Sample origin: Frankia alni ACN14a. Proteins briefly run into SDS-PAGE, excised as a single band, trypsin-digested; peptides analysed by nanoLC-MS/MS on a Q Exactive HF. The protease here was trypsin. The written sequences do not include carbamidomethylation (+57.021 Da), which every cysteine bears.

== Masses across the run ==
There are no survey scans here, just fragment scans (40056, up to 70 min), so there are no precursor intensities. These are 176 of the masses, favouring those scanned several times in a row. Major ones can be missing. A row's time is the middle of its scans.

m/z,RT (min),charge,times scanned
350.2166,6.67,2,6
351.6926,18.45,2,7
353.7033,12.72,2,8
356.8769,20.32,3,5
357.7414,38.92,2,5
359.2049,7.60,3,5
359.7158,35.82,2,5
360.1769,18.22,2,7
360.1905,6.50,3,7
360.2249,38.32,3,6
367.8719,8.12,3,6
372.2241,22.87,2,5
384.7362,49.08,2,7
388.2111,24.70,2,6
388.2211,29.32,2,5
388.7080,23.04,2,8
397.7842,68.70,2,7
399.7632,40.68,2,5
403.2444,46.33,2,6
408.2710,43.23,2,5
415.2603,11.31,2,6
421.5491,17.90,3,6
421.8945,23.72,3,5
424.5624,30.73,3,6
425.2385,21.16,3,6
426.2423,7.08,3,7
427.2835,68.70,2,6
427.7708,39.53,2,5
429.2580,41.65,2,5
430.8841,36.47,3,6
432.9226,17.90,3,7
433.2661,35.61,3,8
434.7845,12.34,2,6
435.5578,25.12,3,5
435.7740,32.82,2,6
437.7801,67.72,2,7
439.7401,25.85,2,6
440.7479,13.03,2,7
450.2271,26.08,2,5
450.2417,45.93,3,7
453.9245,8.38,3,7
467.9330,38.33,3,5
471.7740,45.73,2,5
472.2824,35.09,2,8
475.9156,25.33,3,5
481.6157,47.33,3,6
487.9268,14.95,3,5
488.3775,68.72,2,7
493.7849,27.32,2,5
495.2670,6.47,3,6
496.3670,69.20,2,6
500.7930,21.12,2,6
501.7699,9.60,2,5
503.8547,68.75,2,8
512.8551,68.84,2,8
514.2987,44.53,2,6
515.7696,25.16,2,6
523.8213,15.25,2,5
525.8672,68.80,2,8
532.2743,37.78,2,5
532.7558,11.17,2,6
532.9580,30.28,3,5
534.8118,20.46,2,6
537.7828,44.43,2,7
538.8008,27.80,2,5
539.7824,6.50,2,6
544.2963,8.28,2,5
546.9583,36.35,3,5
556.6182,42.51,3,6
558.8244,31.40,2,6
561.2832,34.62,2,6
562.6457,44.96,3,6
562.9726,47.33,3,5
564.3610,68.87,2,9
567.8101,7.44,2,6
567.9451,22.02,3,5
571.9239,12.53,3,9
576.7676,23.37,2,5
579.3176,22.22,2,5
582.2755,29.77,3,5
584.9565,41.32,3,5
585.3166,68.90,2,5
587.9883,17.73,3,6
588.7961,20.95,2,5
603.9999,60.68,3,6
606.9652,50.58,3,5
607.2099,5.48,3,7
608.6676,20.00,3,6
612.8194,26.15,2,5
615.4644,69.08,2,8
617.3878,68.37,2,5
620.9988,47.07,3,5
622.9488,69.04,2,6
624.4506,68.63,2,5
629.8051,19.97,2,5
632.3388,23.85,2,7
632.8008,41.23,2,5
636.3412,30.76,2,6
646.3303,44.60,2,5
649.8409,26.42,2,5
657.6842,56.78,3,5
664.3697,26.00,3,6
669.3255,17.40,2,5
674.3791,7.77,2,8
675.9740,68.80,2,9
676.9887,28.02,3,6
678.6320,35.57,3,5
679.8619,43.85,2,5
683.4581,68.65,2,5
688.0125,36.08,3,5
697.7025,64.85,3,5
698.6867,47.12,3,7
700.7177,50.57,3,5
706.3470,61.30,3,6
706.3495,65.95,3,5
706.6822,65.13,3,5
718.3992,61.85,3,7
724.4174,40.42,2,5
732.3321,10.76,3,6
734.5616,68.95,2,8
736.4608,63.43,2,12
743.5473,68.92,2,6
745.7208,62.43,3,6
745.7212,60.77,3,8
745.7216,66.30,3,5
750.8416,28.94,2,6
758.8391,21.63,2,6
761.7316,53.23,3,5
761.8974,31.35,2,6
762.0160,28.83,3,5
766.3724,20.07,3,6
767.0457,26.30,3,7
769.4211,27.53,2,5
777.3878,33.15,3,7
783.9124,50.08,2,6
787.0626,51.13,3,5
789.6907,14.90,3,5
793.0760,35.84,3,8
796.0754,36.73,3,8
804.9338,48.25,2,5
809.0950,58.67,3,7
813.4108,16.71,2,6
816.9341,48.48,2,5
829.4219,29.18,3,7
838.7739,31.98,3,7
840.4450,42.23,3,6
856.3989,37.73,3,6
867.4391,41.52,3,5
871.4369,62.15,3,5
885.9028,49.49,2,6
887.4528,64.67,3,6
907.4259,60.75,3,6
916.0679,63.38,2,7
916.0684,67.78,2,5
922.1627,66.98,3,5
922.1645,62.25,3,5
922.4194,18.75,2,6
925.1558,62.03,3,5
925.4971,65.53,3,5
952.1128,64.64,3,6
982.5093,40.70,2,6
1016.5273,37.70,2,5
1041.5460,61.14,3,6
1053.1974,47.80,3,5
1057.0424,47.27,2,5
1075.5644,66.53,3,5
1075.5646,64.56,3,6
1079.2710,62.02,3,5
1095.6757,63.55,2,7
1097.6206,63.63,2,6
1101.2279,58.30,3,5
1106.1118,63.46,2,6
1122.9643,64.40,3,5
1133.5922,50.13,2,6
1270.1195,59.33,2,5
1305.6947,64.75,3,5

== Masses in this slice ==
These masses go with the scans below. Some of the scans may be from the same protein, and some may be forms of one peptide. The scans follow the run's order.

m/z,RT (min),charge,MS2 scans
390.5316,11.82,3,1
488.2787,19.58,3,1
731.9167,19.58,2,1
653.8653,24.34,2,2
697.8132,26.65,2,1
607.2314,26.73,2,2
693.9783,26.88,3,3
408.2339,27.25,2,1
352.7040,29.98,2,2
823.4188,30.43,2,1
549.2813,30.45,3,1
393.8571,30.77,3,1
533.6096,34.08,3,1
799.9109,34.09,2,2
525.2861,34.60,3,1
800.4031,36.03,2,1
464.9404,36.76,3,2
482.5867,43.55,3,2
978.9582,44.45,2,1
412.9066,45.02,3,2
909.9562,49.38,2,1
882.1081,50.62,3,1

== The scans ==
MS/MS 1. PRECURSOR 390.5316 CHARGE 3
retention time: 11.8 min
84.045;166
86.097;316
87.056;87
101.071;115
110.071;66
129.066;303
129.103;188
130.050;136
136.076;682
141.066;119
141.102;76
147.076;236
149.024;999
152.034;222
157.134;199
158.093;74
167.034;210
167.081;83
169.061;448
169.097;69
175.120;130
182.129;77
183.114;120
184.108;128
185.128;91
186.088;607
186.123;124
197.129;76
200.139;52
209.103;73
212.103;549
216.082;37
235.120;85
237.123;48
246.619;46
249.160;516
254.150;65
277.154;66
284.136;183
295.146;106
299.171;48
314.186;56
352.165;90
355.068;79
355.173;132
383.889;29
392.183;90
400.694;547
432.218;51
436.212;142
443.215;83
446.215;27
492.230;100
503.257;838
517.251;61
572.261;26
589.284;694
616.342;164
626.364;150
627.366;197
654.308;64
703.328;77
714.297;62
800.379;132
Fragment annotation: y(1) +Q 147.076 | y(2) +H 284.136 | y(3) +A 355.173 | y(4) +H 492.230 | y(4)^2 246.619 | y(5) +P 589.284 | y(5)^2 295.146 | y(6) +N 703.328 | y(6)^2 352.165 | y(7) +P 800.379 | y(7)^2 400.694 | y(8)^2 +A 436.212 | b(2) +GQ 186.088 | b(3) +L 299.171 | y(1)-18 129.066 | y(1)-17 130.050 | y(5)-17 572.261 | y(7)-17^2 392.183 | b(2)-17 169.061 | b(10)-18^2 503.257 | a(2) 158.093 | int. AP-28 141.102 | int. LA-28 157.134 | int. AP 169.097 | int. PN-28 184.108 | int. LA 185.128 | int. HA 209.103 | int. PN 212.103 | int. PH 235.120 | int. PHAH 443.215 | int. PNPH 446.215 | int. PNPHA 517.251 | int. PNPHAH 654.308 | immonium Q-17 84.045 | immonium L/I 86.097 | immonium N 87.056 | immonium Q 101.071 | immonium H 110.071
Suggested sequence: GQLAPNPHAHQ [near certain]

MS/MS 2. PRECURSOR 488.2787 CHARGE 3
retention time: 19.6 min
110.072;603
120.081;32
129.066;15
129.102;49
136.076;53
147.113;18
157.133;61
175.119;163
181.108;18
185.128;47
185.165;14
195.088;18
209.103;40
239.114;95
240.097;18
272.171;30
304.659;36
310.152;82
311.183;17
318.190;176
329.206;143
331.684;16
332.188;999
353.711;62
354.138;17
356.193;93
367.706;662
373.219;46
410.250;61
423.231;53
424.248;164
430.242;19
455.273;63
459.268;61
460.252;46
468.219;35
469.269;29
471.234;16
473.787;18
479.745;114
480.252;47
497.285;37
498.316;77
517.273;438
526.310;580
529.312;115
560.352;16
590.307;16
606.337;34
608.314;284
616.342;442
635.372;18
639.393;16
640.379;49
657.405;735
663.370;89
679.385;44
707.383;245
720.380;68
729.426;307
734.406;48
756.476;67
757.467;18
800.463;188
Fragment annotation: y(1) +R 175.119 | y(3) +PT 373.219 | y(4) +S 460.252 | y(5) +G 517.273 | y(6) +V 616.342 | y(7) +L 729.426 | y(8) +A 800.463 | y(9)^2 +H 469.269 | b(4) 455.273 | b(5) +A 526.310 | b(6) +H 663.370 | b(6)^2 332.188 | b(7) +A 734.406 | b(7)^2 367.706 | b(8)^2 +L 424.248 | b(9)^2 +V 473.787 | y(3)-17 356.193 | a(5) 498.316 | a(6) 635.372 | int. AL-28 157.133 | int. AH-28 181.108 | int. AL 185.128 | int. AH 209.103 | immonium H 110.072
Suggested sequence: RLNAAHALVGSPTR [near certain]

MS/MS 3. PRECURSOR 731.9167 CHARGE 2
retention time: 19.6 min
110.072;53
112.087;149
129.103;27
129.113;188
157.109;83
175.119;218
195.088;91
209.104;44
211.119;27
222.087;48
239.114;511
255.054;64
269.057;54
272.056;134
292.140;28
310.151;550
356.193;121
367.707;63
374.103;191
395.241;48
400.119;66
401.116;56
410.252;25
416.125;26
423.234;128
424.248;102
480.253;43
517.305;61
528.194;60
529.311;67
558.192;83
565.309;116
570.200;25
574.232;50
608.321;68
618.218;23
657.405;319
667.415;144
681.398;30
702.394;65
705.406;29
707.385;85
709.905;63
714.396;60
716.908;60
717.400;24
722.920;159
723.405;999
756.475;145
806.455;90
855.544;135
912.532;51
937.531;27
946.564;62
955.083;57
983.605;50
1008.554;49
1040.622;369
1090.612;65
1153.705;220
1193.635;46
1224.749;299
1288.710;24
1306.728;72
Same neutral mass as scan 2, at another charge and at about the same time. Recurring here: scan 2's b(7)^2, b(8)^2 and y(1).
Fragment annotation: y(1) +R 175.119 | y(9) 937.531 | y(10) +A 1008.554 | y(12) +NA 1193.635 | y(13) +L 1306.728 | b(7)^2 367.707 | b(8)^2 +L 424.248 | b(9) +V 946.564 | b(11) +GS 1090.612 | b(13) +PT 1288.710 | y(1)-18 157.109 | y(3)-17 356.193 | a(1) 129.113 | precursor-18^2 722.920 | precursor-17^2 723.405 | immonium H 110.072 | immonium R-17 112.087
Suggested sequence: RLNAAHALVGSPTR [near certain]

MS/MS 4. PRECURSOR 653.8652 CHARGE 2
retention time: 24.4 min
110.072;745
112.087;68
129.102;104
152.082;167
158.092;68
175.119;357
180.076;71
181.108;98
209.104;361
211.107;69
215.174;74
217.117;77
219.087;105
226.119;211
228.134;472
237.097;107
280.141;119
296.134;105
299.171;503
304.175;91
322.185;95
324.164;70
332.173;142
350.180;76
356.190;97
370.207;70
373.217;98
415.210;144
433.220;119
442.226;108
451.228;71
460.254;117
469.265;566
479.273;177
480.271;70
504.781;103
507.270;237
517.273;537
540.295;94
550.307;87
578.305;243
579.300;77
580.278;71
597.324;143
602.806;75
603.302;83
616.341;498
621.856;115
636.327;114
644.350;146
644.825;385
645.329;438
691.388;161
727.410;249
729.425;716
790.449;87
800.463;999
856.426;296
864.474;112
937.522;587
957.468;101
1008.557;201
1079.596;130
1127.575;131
Against scan 2, this peptide measures about 156.10 Da lighter. Recurring here: that scan's y(1), y(3), y(4), y(5), y(6), y(7), y(8) and y(9)^2. Shifted by that mass: scan 2's b(4) to 299.171 (b(3) here), b(5) to 370.207 (b(4) here), b(6) to 507.270 (b(5) here), b(7) to 578.305 (b(6) here).
Fragment annotation: y(1) +R 175.119 | y(3) +PT 373.217 | y(4) +S 460.254 | y(5) +G 517.273 | y(6) +V 616.341 | y(7) +L 729.425 | y(8) +A 800.463 | y(9) +H 937.522 | y(9)^2 469.265 | y(10) +A 1008.557 | y(10)^2 504.781 | y(11) +A 1079.596 | y(12)^2 +N 597.324 | b(2) +LN 228.134 | b(3) +A 299.171 | b(4) +A 370.207 | b(5) +H 507.270 | b(6) +A 578.305 | b(7) +L 691.388 | y(1)-17 158.092 | y(3)-17 356.190 | b(2)-17 211.107 | a(5) 479.273 | a(6) 550.307 | int. AH-28 181.108 | int. AH 209.104 | int. AAH 280.141 | int. HAL 322.185 | immonium H 110.072 | immonium R-17 112.087
Suggested sequence: LNAAHALVGSPTR [near certain]

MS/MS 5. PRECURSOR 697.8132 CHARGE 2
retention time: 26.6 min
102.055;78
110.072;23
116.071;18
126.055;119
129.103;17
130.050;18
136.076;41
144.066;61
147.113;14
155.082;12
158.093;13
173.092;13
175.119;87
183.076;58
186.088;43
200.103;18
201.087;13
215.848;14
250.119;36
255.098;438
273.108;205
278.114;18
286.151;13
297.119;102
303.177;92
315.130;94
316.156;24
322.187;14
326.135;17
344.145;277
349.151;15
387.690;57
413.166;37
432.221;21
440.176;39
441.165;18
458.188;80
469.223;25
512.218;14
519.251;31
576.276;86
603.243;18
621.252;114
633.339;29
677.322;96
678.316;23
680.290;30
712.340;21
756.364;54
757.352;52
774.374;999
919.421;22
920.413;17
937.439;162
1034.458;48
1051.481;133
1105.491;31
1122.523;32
Fragment annotation: y(1) +R 175.119 | y(2) +Q 303.177 | y(3) +E 432.221 | y(4) +S 519.251 | y(5) +G 576.276 | y(6) +T 677.322 | y(7) +P 774.374 | y(7)^2 387.690 | y(8) +Y 937.439 | y(8)^2 469.223 | y(9) +N 1051.481 | y(10) +A 1122.523 | b(1) +(ac)-T 144.066 | b(2) +E 273.108 | b(3) +A 344.145 | b(4) +N 458.188 | b(5) +Y 621.252 | y(1)-17 158.093 | y(2)-17 286.151 | y(7)-18 756.364 | y(7)-17 757.352 | y(8)-18 919.421 | y(8)-17 920.413 | y(9)-17 1034.458 | y(10)-17 1105.491 | b(2)-18 255.098 | b(3)-18 326.135 | b(4)-18 440.176 | b(4)-17 441.165 | b(5)-18 603.243 | a(1) 116.071 | int. EA-28 173.092 | int. EA-18 183.076 | int. AN 186.088 | int. EA 201.087 | int. NY-28 250.119 | int. NY 278.114 | int. EAN-18 297.119 | int. EAN 315.130 | int. ANY 349.151 | immonium E 102.055 | immonium Y 136.076
Suggested sequence: (ac)-TEANYPTGSEQR [near certain]

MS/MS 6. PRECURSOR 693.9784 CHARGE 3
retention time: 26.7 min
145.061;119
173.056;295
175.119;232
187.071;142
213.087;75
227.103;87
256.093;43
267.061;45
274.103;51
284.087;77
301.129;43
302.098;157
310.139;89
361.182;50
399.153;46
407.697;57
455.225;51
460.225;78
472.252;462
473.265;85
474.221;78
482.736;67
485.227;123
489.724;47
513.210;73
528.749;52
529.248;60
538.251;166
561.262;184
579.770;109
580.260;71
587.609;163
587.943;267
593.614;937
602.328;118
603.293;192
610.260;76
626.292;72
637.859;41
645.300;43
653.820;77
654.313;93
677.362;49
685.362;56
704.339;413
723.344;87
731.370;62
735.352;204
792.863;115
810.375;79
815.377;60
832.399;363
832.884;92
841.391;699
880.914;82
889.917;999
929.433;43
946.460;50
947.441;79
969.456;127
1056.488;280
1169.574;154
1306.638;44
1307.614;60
Fragment annotation: y(1) +R 175.119 | y(4) +PAE 472.252 | y(5) +M 603.293 | y(6) +T 704.339 | y(7) +Q 832.399 | y(8) +H 969.456 | y(8)^2 485.227 | y(9) +S 1056.488 | y(9)^2 528.749 | y(10) +L 1169.574 | y(11) +H 1306.638 | y(11)^2 653.820 | y(12)^2 +Y 735.352 | y(13)^2 +D 792.863 | y(14)^2 +P 841.391 | y(15)^2 +P 889.917 | y(15)^3 593.614 | b(2) +DG 173.056 | b(3) +E 302.098 | b(4) +P 399.153 | y(4)-17 455.225 | y(7)-17 815.377 | y(7)-18^2 407.697 | y(11)-17^2 645.300 | y(14)-17^2 832.884 | y(15)-18^2 880.914 | b(3)-18 284.087 | a(2) 145.061 | a(3) 274.103 | int. GE 187.071 | int. PD 213.087 | int. EP 227.103 | int. YH 301.129 | int. PPD 310.139 | int. PDYH 513.210 | int. PPDYH 610.260 | int. PDYHL 626.292 | int. PPDYHL 723.344 | y(9)^2+i 529.248
Suggested sequence: DGEPPDYHLSHQTMPAER [near certain]

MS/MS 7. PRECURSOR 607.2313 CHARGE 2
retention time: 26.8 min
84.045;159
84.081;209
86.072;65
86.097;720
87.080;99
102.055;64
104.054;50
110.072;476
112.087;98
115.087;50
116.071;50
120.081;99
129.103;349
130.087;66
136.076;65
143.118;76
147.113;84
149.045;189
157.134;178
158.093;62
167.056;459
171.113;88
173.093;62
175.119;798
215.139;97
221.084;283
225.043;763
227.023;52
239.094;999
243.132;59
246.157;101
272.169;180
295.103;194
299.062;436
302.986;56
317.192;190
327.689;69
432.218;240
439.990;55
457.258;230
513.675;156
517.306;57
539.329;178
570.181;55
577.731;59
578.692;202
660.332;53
Fragment annotation: no assignments
Suggested sequence: unassigned

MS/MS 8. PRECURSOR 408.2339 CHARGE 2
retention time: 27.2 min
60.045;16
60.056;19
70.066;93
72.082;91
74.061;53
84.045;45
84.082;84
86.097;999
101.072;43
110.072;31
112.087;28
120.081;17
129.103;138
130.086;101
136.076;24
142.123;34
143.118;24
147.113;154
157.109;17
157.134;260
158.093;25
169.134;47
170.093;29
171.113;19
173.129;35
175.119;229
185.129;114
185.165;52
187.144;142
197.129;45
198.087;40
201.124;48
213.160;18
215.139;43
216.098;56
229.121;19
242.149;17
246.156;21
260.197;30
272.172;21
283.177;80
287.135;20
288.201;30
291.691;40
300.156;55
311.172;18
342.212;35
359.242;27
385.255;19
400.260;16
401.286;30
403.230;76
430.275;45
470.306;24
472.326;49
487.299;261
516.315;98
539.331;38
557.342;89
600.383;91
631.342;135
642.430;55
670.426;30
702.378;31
Fragment annotation: y(1) +R 175.119 | y(3) +VE 403.230 | y(4) +I 516.315 | y(5) +D 631.342 | y(6) +A 702.378 | b(2) +LA 185.129 | b(3) +D 300.156 | y(1)-18 157.109 | y(1)-17 158.093 | y(2)-17 287.135 | a(2) 157.134 | int. IV-28 185.165 | int. DI-28 201.124 | int. IV 213.160 | int. DI 229.121 | immonium V 72.082 | immonium E-18 84.045 | immonium L/I 86.097 | immonium R-17 112.087
Suggested sequence: LADIVER [likely]; else LADDLIR [long shot]
Another sequence also explains some of the peaks.

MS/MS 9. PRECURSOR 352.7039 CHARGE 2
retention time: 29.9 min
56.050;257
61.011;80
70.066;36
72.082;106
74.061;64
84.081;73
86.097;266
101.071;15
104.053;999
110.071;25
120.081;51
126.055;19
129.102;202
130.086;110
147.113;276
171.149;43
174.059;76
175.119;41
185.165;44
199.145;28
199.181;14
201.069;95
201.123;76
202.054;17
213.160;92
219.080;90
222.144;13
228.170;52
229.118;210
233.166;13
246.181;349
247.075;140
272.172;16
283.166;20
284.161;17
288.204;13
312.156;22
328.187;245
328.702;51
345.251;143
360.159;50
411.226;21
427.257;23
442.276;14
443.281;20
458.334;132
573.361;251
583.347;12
Fragment annotation: no assignments
Suggested sequence: unidentified

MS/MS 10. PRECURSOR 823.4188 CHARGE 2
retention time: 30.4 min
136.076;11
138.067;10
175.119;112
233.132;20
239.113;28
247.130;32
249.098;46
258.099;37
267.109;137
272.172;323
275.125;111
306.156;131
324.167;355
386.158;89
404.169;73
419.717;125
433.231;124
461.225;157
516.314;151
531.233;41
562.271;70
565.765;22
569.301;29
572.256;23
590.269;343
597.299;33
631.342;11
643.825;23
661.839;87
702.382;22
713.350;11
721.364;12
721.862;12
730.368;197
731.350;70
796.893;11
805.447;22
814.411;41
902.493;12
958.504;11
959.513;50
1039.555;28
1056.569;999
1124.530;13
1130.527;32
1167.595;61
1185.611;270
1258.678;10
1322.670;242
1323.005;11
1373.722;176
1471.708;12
Fragment annotation: y(1) +R 175.119 | y(4) +IVE 516.314 | y(5) +D 631.342 | y(6) +A 702.382 | y(8) +SL 902.493 | y(9) +G 959.513 | y(10) +P 1056.569 | y(11) +E 1185.611 | y(12) +H 1322.670 | y(12)^2 661.839 | y(13)^2 +H 730.368 | b(3) +SVH 324.167 | b(4) +H 461.225 | b(5) +E 590.269 | b(11) 1130.527 | b(11)^2 565.765 | b(14) +IVE 1471.708 | y(11)-18 1167.595 | y(13)-18^2 721.364 | y(13)-17^2 721.862 | b(3)-18 306.156 | b(5)-18 572.256 | a(4) 433.231 | a(5) 562.271 | precursor-18^2 814.411 | int. HE-28 239.113 | int. HH-28 247.130 | int. HE-18 249.098 | int. HE 267.109 | int. HH 275.125 | int. HHE-18 386.158 | int. HHE 404.169
Suggested sequence: SVHHEPGSLADIVER [near certain]

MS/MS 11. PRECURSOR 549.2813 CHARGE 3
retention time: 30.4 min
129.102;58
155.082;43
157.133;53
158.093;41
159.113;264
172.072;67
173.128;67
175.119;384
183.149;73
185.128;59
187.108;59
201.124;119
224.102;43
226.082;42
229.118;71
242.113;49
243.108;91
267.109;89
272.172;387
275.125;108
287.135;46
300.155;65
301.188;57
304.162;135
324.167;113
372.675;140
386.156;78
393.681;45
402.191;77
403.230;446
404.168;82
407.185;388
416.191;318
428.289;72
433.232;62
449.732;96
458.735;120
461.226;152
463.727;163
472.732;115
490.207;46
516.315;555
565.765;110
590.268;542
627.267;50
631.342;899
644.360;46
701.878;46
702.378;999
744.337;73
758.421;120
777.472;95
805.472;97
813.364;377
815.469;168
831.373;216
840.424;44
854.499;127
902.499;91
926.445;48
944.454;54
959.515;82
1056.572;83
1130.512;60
Same neutral mass as scan 10, in a different charge state and at about the same time. Recurring here: scan 10's b(11)^2, y(1), y(4), y(5), y(6), y(8), y(9) and y(10).
Fragment annotation: y(1) +R 175.119 | y(2) +E 304.162 | y(3) +V 403.230 | y(4) +I 516.315 | y(5) +D 631.342 | y(6) +A 702.378 | y(7) +L 815.469 | y(8) +S 902.499 | y(9) +G 959.515 | y(10) +P 1056.572 | b(2) +SV 187.108 | b(3) +H 324.167 | b(4) +H 461.226 | b(5) +E 590.268 | b(7) +PG 744.337 | b(7)^2 372.675 | b(8) +S 831.373 | b(8)^2 416.191 | b(9) +L 944.454 | b(9)^2 472.732 | b(11)^2 +AD 565.765 | y(1)-17 158.093 | y(2)-17 287.135 | b(8)-18 813.364 | b(8)-18^2 407.185 | b(9)-18 926.445 | b(9)-18^2 463.727 | a(2) 159.113 | a(4) 433.232 | int. PG 155.082 | int. LA-28 157.133 | int. SL-28 173.128 | int. LA 185.128 | int. SL 201.124 | int. PGS-18 224.102 | int. DI 229.118 | int. PGS 242.113 | int. HE 267.109 | int. HH 275.125 | int. LAD 300.155 | int. HHE-18 386.156 | int. HHE 404.168
Suggested sequence: SVHHEPGSLADIVER [near certain]

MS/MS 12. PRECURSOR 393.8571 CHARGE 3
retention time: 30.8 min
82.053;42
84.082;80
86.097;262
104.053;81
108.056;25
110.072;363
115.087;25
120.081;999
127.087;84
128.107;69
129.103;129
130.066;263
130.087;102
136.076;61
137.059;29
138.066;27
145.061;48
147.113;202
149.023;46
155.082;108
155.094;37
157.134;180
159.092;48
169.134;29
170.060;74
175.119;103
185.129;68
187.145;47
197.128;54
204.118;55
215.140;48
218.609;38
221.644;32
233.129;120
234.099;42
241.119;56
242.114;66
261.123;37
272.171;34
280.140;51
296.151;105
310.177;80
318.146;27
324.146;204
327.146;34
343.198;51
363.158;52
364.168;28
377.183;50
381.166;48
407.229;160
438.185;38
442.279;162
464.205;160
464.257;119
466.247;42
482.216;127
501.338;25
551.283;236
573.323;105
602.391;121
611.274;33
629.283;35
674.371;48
Fragment annotation: y(1) +K 147.113 | y(2) +Y 310.177 | y(3) +P 407.229 | y(3)^2 204.118 | y(5) +SG 551.283 | b(2) +HW 324.146 | b(3) +G 381.166 | b(4) +T 482.216 | b(5) +F 629.283 | y(1)-18 129.103 | y(1)-17 130.087 | b(3)-18 363.158 | b(4)-18 464.205 | b(5)-18 611.274 | a(2) 296.151 | int. GP-28 127.087 | int. SG 145.061 | int. GP 155.082 | int. PY-28 233.129 | int. SGP 242.114 | int. PY 261.123 | int. GPY 318.146 | immonium K-17 84.082 | immonium H 110.072 | immonium F 120.081 | immonium Y 136.076 | immonium W 159.092
Suggested sequence: HWGTFSGPYK [near certain]

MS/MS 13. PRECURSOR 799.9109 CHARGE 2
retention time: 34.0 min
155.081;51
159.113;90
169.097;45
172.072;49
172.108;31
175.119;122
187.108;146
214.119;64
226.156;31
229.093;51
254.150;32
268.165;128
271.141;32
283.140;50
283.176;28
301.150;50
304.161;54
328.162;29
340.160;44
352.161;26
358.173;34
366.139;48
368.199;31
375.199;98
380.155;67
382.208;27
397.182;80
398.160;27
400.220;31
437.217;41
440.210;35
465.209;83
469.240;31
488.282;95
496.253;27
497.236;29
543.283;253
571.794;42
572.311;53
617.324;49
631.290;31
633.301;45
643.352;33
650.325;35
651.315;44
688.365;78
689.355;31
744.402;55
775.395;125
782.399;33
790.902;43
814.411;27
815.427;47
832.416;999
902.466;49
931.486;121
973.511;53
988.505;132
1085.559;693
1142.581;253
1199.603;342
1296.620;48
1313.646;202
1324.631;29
Fragment annotation: y(1) +R 175.119 | y(2) +E 304.161 | y(3) +A 375.199 | y(4) +L 488.282 | y(5) +E 617.324 | y(6) +A 688.365 | y(7) +S 775.395 | y(8) +G 832.416 | y(9) +V 931.486 | y(10) +G 988.505 | y(11) +P 1085.559 | y(11)^2 543.283 | y(12) +G 1142.581 | y(12)^2 571.794 | y(13) +G 1199.603 | y(14) +N 1313.646 | b(2) +VS 187.108 | b(4) +VN 400.220 | y(3)-17 358.173 | y(8)-18 814.411 | y(14)-17 1296.620 | b(2)-18 169.097 | b(3)-18 268.165 | b(4)-18 382.208 | b(5)-17 440.210 | b(6)-18 496.253 | b(6)-17 497.236 | b(8)-18 650.325 | b(8)-17 651.315 | a(2) 159.113 | precursor-18^2 790.902 | int. GP 155.081 | int. NG 172.072 | int. VN 214.119 | int. NGG 229.093 | int. PGV 254.150 | int. VNG 271.141 | int. SVN-18 283.140 | int. SVN 301.150 | int. VNGG 328.162 | int. PGVGSA 469.240
Suggested sequence: VSVNGGPGVGSAELAER [near certain]

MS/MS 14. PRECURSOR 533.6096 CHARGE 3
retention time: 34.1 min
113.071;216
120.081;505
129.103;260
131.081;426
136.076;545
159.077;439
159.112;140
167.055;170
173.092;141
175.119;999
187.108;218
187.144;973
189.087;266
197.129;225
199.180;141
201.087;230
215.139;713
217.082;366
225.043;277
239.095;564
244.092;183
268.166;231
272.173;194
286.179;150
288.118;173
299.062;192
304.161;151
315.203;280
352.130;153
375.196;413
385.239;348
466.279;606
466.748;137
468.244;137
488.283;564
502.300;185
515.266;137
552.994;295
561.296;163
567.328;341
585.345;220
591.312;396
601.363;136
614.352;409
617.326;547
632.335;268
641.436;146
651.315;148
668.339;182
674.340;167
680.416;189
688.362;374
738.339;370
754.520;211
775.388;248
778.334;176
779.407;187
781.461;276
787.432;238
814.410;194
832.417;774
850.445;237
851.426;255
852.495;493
The same neutral mass as scan 13, in a different charge state and at about the same time. Recurring here: scan 13's y(1), y(2), y(3), y(4), y(5), y(6), y(7) and y(8).
Fragment annotation: y(1) +R 175.119 | y(2) +E 304.161 | y(3) +A 375.196 | y(4) +L 488.283 | y(5) +E 617.326 | y(6) +A 688.362 | y(7) +S 775.388 | y(8) +G 832.417 | b(2) +VS 187.108 | b(3) +V 286.179 | b(8) 668.339 | y(8)-18 814.410 | b(3)-18 268.166 | b(8)-17 651.315 | a(2) 159.112 | int. SAE 288.118
Suggested sequence: VSVNGGPGVGSAELAER [near certain]

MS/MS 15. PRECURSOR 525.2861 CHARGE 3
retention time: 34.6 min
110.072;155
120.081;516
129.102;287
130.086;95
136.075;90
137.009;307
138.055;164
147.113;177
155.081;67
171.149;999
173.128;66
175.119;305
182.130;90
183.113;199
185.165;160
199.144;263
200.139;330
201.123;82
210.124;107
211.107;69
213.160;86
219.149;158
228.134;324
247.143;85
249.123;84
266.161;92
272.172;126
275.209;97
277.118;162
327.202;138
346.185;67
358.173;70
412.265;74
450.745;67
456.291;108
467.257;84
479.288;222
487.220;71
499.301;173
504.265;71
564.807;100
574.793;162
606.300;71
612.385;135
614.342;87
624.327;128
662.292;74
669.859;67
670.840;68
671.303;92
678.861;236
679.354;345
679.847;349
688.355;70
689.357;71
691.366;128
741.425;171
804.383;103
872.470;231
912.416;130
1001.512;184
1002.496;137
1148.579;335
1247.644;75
Fragment annotation: y(1) +K 147.113 | y(2) +K 275.209 | y(3) +H 412.265 | y(4) +S 499.301 | y(5) +L 612.385 | y(6) +E 741.425 | y(7) +M 872.470 | y(8) +E 1001.512 | y(9) +F 1148.579 | y(9)^2 574.793 | y(10) +V 1247.644 | y(10)^2 624.327 | y(11)^2 +Q 688.355 | b(2) +VV 199.144 | b(3) +Q 327.202 | y(1)-18 129.102 | y(1)-17 130.086 | y(11)-18^2 679.354 | y(11)-17^2 679.847 | a(2) 171.149 | int. LS-28 173.128 | int. LS-18 183.113 | int. VQ-28 200.139 | int. LS 201.123 | int. VF-28 219.149 | int. VQ 228.134 | int. VF 247.143 | int. FE-28 249.123 | int. HK 266.161 | int. FE 277.118 | immonium H 110.072 | immonium F 120.081
Suggested sequence: VVQVFEMELSHKK [near certain]

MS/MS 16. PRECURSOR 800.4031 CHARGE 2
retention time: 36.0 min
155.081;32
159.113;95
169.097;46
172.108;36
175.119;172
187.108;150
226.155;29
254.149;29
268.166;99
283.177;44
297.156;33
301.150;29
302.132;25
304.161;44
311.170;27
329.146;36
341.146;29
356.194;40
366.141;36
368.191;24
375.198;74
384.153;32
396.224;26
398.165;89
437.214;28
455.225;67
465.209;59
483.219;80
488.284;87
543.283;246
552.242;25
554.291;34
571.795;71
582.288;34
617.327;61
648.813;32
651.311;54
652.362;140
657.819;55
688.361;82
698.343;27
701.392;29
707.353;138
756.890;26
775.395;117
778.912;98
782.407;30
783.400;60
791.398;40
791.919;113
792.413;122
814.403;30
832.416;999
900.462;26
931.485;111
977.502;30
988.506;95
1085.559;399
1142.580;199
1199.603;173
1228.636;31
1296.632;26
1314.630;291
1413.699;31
Relative to scan 13, this peptide measures about 0.98 Da heavier. Shared peaks include that scan's y(8), y(9), y(10), y(11), y(11)^2, y(12), y(12)^2 and y(13). Moved by the same mass: that scan's y(14) to 1314.630.
Fragment annotation: y(1) +R 175.119 | y(2) +E 304.161 | y(3) +A 375.198 | y(4) +L 488.284 | y(5) +E 617.327 | y(6) +A 688.361 | y(7) +S 775.395 | y(8) +G 832.416 | y(9) +V 931.485 | y(10) +G 988.506 | y(11) +P 1085.559 | y(11)^2 543.283 | y(12) +G 1142.580 | y(12)^2 571.795 | y(13) +G 1199.603 | y(14) +N(deam) 1314.630 | y(14)^2 657.819 | y(15) +V 1413.699 | y(15)^2 707.353 | b(2) +VS 187.108 | y(8)-18 814.403 | y(14)-18^2 648.813 | y(15)-18^2 698.343 | b(2)-18 169.097 | b(3)-18 268.166 | b(8)-18 651.311 | a(2) 159.113 | precursor-18^2 791.398 | int. GP 155.081 | int. PGV 254.149 | int. GVGS 301.150 | int. SVN(deam) 302.132 | int. GPGV 311.170 | int. VN(deam)GG 329.146
Suggested sequence: VSVN(deam)GGPGVGSAELAER [near certain]

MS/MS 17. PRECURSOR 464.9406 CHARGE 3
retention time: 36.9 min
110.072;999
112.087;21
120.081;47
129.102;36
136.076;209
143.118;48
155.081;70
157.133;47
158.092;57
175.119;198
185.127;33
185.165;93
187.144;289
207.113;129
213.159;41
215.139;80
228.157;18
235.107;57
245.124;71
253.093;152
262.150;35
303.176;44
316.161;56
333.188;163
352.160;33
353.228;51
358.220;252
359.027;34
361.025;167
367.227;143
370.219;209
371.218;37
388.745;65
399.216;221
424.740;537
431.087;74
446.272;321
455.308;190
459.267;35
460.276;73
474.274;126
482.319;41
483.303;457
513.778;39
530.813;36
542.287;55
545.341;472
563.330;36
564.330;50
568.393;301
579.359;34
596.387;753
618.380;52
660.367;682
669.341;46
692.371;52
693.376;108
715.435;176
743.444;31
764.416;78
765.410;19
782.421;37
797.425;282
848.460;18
Fragment annotation: y(1) +R 175.119 | y(2) +S 262.150 | y(3) +A 333.188 | y(4) +L 446.272 | y(5) +V 545.341 | y(6) +D 660.367 | y(7) +H 797.425 | y(7)^2 399.216 | b(3) +RVN 370.219 | b(4) +I 483.303 | b(5) +L 596.387 | b(6)^2 +H 367.227 | b(7)^2 +D 424.740 | b(8)^2 +V 474.274 | b(9)^2 +L 530.813 | y(1)-17 158.092 | y(2)-17 245.124 | y(3)-17 316.161 | b(2)-17^2 120.081 | b(5)-17 579.359 | b(6)-18 715.435 | b(6)-18^2 358.220 | a(4) 455.308 | a(5) 568.393 | precursor-17^3 459.267 | int. LA-28 157.133 | int. LA 185.127 | int. VL-28 185.165 | int. VL 213.159 | int. HD 253.093 | int. HDV 352.160 | immonium H 110.072 | immonium R-17 112.087
Suggested sequence: RVNILHDVLASR [near certain]

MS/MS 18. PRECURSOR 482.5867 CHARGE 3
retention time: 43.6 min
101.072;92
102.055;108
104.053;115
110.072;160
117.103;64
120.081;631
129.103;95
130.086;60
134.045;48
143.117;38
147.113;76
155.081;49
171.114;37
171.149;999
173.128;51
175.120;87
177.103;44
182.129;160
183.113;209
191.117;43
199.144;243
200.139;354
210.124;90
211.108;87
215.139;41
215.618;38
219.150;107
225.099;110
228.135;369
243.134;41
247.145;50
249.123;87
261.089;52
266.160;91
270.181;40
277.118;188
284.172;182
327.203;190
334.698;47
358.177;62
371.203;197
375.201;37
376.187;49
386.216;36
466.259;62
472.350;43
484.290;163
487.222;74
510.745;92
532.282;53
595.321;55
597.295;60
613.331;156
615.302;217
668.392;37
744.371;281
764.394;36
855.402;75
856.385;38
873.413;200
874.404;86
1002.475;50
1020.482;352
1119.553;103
Compared with scan 15, this peptide measures about 128.10 Da lighter. The peaks in common include that scan's b(2), b(3) and y(1). Moved by the same mass: that scan's y(3) to 284.172 (y(2) here), y(4) to 371.203 (y(3) here), y(5) to 484.290 (y(4) here), y(6) to 613.331 (y(5) here), y(7) to 744.371 (y(6) here).
Fragment annotation: y(1) +K 147.113 | y(2) +H 284.172 | y(3) +S 371.203 | y(4) +L 484.290 | y(5) +E 613.331 | y(6) +M 744.371 | y(7) +E 873.413 | y(8) +F 1020.482 | y(8)^2 510.745 | y(9) +V 1119.553 | b(2) +VV 199.144 | b(3) +Q 327.203 | y(1)-18 129.103 | y(1)-17 130.086 | y(2)-18 266.160 | y(3)-18^2 177.103 | y(5)-18 595.321 | y(7)-18 855.402 | y(7)-17 856.385 | y(8)-18 1002.475 | y(10)-18^2 615.302 | a(2) 171.149 | int. VQ-28 200.139 | int. EL-28 215.139 | int. VF-28 219.150 | int. SH 225.099 | int. VQ 228.135 | int. EL 243.134 | int. VF 247.145 | int. FE-28 249.123 | int. EM 261.089 | int. FE 277.118 | int. VFE-18 358.177 | int. QVF 375.201 | int. VFE 376.187 | immonium Q 101.072 | immonium E 102.055 | immonium M 104.053 | immonium H 110.072 | immonium F 120.081
Suggested sequence: VVQVFEMELSHK [near certain]

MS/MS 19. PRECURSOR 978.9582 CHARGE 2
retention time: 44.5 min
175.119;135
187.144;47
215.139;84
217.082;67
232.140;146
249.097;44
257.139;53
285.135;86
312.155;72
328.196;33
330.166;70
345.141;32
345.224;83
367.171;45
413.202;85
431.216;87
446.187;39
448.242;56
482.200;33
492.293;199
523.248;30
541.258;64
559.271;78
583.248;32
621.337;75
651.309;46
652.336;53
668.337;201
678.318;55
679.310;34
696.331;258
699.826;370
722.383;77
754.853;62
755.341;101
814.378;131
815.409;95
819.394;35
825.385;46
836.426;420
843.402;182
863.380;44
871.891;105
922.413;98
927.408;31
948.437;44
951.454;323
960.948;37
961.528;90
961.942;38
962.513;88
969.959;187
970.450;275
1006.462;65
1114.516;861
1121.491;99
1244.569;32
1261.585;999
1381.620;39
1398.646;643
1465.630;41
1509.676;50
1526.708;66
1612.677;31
Fragment annotation: y(1) +R 175.119 | y(2) +G 232.140 | y(3) +L 345.224 | y(4) +F 492.293 | y(5) +E 621.337 | y(6) +T 722.383 | y(7) +N 836.426 | y(8) +D 951.454 | y(9) +Y 1114.516 | y(10) +F 1261.585 | y(11) +H 1398.646 | y(11)^2 699.826 | y(12) +Q 1526.708 | y(13)^2 +T 814.378 | y(14)^2 +D 871.891 | y(15)^2 +T 922.413 | b(2) +LT 215.139 | b(3) +D 330.166 | b(4) +T 431.216 | b(5) +Q 559.271 | b(6) +H 696.331 | b(7) +F 843.402 | b(8) +Y 1006.462 | b(9) +D 1121.491 | b(12) +NTE 1465.630 | b(13) +F 1612.677 | y(3)-17 328.196 | y(7)-17 819.394 | y(10)-17 1244.569 | y(11)-17 1381.620 | y(12)-17 1509.676 | y(12)-18^2 754.853 | y(12)-17^2 755.341 | b(3)-18 312.155 | b(4)-18 413.202 | b(5)-18 541.258 | b(6)-18 678.318 | b(6)-17 679.310 | b(7)-18 825.385 | a(2) 187.144 | a(6) 668.337 | a(7) 815.409 | precursor-18^2 969.959 | precursor-17^2 970.450 | int. TD 217.082 | int. HF-28 257.139 | int. HF 285.135 | int. DTQ 345.141 | int. TQH 367.171 | int. TDTQ 446.187 | int. DTQH 482.200
Suggested sequence: LTDTQHFYDNTEFLGR [near certain]

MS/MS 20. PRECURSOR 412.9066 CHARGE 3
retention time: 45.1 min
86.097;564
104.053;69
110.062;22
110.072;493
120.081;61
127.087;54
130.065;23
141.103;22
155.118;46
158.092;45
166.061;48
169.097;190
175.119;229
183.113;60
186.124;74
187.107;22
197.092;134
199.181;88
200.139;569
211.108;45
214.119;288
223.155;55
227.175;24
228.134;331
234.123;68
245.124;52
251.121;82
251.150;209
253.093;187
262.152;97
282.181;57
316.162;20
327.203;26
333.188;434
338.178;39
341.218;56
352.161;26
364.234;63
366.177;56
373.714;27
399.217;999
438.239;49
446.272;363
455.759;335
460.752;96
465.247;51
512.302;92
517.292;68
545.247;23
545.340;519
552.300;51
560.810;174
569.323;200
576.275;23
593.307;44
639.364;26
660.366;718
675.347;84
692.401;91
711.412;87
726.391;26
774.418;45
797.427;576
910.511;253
Against scan 17, the neutral mass is about 156.10 Da lighter. Shared peaks include that scan's y(1), y(2), y(3), y(4), y(5), y(6), y(7) and y(7)^2. Moved by the same mass: scan 17's b(3) to 214.119 (b(2) here), b(4) to 327.203 (b(3) here).
Fragment annotation: y(1) +R 175.119 | y(2) +S 262.152 | y(3) +A 333.188 | y(4) +L 446.272 | y(5) +V 545.340 | y(6) +D 660.366 | y(7) +H 797.427 | y(7)^2 399.217 | y(8) +L 910.511 | y(8)^2 455.759 | y(9)^2 +I 512.302 | y(10)^2 +N 569.323 | b(2) +VN 214.119 | b(3) +I 327.203 | y(1)-17 158.092 | y(2)-17 245.124 | y(3)-17 316.162 | y(10)-17^2 560.810 | b(2)-17 197.092 | b(6)-17 675.347 | b(6)-17^2 338.178 | b(7)-17 774.418 | a(2) 186.124 | int. IL-28 199.181 | int. NI-28 200.139 | int. LH-28 223.155 | int. IL 227.175 | int. NI 228.134 | int. LH 251.150 | int. HD 253.093 | int. NIL 341.218 | int. HDV 352.161 | int. ILH 364.234 | int. LHD 366.177 | int. LHDV 465.247 | immonium L/I 86.097 | immonium H 110.072
Suggested sequence: VNILHDVLASR [near certain]

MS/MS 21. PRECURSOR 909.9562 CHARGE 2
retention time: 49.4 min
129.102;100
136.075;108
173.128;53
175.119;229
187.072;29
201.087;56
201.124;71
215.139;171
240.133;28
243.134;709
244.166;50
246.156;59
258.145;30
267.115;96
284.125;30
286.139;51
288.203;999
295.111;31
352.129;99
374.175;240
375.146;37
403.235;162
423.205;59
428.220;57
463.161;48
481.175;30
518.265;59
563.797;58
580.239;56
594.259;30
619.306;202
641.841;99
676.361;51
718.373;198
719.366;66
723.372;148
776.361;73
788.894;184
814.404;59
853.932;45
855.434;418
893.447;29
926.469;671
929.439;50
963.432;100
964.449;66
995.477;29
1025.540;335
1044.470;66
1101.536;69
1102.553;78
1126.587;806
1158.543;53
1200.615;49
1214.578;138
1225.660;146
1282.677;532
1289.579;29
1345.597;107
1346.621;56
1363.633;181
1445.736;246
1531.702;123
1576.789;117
Fragment annotation: y(1) +R 175.119 | y(2) +L 288.203 | y(3) +D 403.235 | y(5) +TD 619.306 | y(6) +V 718.373 | y(7) +H 855.434 | y(8) +A 926.469 | y(9) +V 1025.540 | y(10) +T 1126.587 | y(10)^2 563.797 | y(11) +V 1225.660 | y(12) +G 1282.677 | y(12)^2 641.841 | y(13) +Y 1445.736 | y(13)^2 723.372 | y(14) +M 1576.789 | y(14)^2 788.894 | b(2) +IE 243.134 | b(3) +M 374.175 | b(5) +YG 594.259 | b(8) +VTV 893.447 | b(10) +AH 1101.536 | b(11) +V 1200.615 | b(14) +TDD 1531.702 | b(7)-18 776.361 | a(2) 215.139 | int. VT-28 173.128 | int. VT 201.124 | int. GVT-18 240.133 | int. GVT 258.145 | int. MY-28 267.115 | int. MY 295.111 | int. EMYG 481.175 | immonium Y 136.075
Suggested sequence: IEMYGVTVAHVTDDLR [near certain]

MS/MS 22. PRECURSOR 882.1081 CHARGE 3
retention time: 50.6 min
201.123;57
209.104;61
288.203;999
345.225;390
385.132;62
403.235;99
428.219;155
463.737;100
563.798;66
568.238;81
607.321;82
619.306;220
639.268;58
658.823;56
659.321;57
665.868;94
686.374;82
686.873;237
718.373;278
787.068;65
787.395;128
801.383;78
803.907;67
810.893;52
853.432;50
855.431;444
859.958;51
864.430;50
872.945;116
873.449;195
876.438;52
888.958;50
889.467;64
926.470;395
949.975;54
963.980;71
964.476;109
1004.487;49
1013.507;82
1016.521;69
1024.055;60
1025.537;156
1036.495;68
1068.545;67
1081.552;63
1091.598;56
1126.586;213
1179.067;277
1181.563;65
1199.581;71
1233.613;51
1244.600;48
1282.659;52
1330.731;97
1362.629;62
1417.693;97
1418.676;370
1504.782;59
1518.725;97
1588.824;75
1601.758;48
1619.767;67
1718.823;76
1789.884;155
Relative to scan 21, this peptide measures about 825.40 Da heavier. The peaks in common include that scan's y(5), y(6), y(7), y(8), y(9), y(10), y(10)^2 and y(12). Shifted by that mass: that scan's b(2) to 1068.545 (b(10) here), b(3) to 1199.581 (b(11) here), b(8) to 1718.823 (b(16) here).
Fragment annotation: y(2) +LR 288.203 | y(3) +D 403.235 | y(5) +TD 619.306 | y(6) +V 718.373 | y(7) +H 855.431 | y(7)^2 428.219 | y(8) +A 926.470 | y(8)^2 463.737 | y(9) +V 1025.537 | y(10) +T 1126.586 | y(10)^2 563.798 | y(12) +GV 1282.659 | y(22)^2 1244.600 | b(10) 1068.545 | b(11) +M 1199.581 | b(12) +Y 1362.629 | b(14) +GV 1518.725 | b(15) +T 1619.767 | b(16) +V 1718.823 | b(17) +A 1789.884 | b(18)^2 +H 963.980 | b(19)^2 +V 1013.507 | b(22)^2 +TDD 1179.067 | b(11)-18 1181.563 | b(15)-18 1601.758 | b(15)-18^2 801.383 | b(19)-18^2 1004.487 | precursor-17^3 876.438 | int. VT 201.123 | int. AH 209.104 | b(18)^2+i 964.476
Suggested sequence: GVEPTGERIEMYGVTVAHVTDDLR [near certain]

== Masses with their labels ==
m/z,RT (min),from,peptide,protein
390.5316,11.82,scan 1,GQLAPNPHAHQ,SnoaL-like polyketide cyclase (Q0RGH1)
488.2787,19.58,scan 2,RLNAAHALVGSPTR,DUF4234 domain-containing protein (Q0RHB9)
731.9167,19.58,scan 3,RLNAAHALVGSPTR,DUF4234 domain-containing protein (Q0RHB9)
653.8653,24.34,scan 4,LNAAHALVGSPTR,DUF4234 domain-containing protein (Q0RHB9)
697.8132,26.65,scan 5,(ac)-TEANYPTGSEQR,DUF4234 domain-containing protein (Q0RHB9)
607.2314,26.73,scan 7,no label,-
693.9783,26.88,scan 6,DGEPPDYHLSHQTMPAER,SnoaL-like polyketide cyclase (Q0RGH1)
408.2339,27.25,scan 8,LADIVER (uncertain),"SnoaL-like polyketide cyclase (Q0RGH1), if the peptide is right"
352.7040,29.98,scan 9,no label,-
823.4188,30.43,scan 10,SVHHEPGSLADIVER,SnoaL-like polyketide cyclase (Q0RGH1)
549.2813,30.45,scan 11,SVHHEPGSLADIVER,SnoaL-like polyketide cyclase (Q0RGH1)
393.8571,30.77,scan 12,HWGTFSGPYK,SnoaL-like polyketide cyclase (Q0RGH1)
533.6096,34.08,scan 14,VSVNGGPGVGSAELAER,SnoaL-like polyketide cyclase (Q0RGH1)
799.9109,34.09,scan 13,VSVNGGPGVGSAELAER,SnoaL-like polyketide cyclase (Q0RGH1)
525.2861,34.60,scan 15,VVQVFEMELSHKK,SnoaL-like polyketide cyclase (Q0RGH1)
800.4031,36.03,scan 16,VSVN(deam)GGPGVGSAELAER,SnoaL-like polyketide cyclase (Q0RGH1)
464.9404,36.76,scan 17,RVNILHDVLASR,DUF4234 domain-containing protein (Q0RHB9)
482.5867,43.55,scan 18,VVQVFEMELSHK,SnoaL-like polyketide cyclase (Q0RGH1)
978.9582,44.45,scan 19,LTDTQHFYDNTEFLGR,SnoaL-like polyketide cyclase (Q0RGH1)
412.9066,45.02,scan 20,VNILHDVLASR,DUF4234 domain-containing protein (Q0RHB9)
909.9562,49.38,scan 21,IEMYGVTVAHVTDDLR,SnoaL-like polyketide cyclase (Q0RGH1)
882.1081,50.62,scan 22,GVEPTGERIEMYGVTVAHVTDDLR,SnoaL-like polyketide cyclase (Q0RGH1)

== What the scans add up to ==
- Scans 1, 6, 10, 11, 12, 13, 14, 15, 16, 18, 19, 21 and 22: 10 peptides of SnoaL-like polyketide cyclase (FRAAL4775, Q0RGH1). These scans cover residues 5-50, 65-81, 136-185 and 189-199 of its 199 residues. Scan 8 may belong here too.
- Scans 2, 3, 4, 5, 17 and 20: 5 peptides of DUF4234 domain-containing protein (FRAAL4469, Q0RHB9). These scans cover residues 2-13, 116-129 and 153-164 of its 170 residues.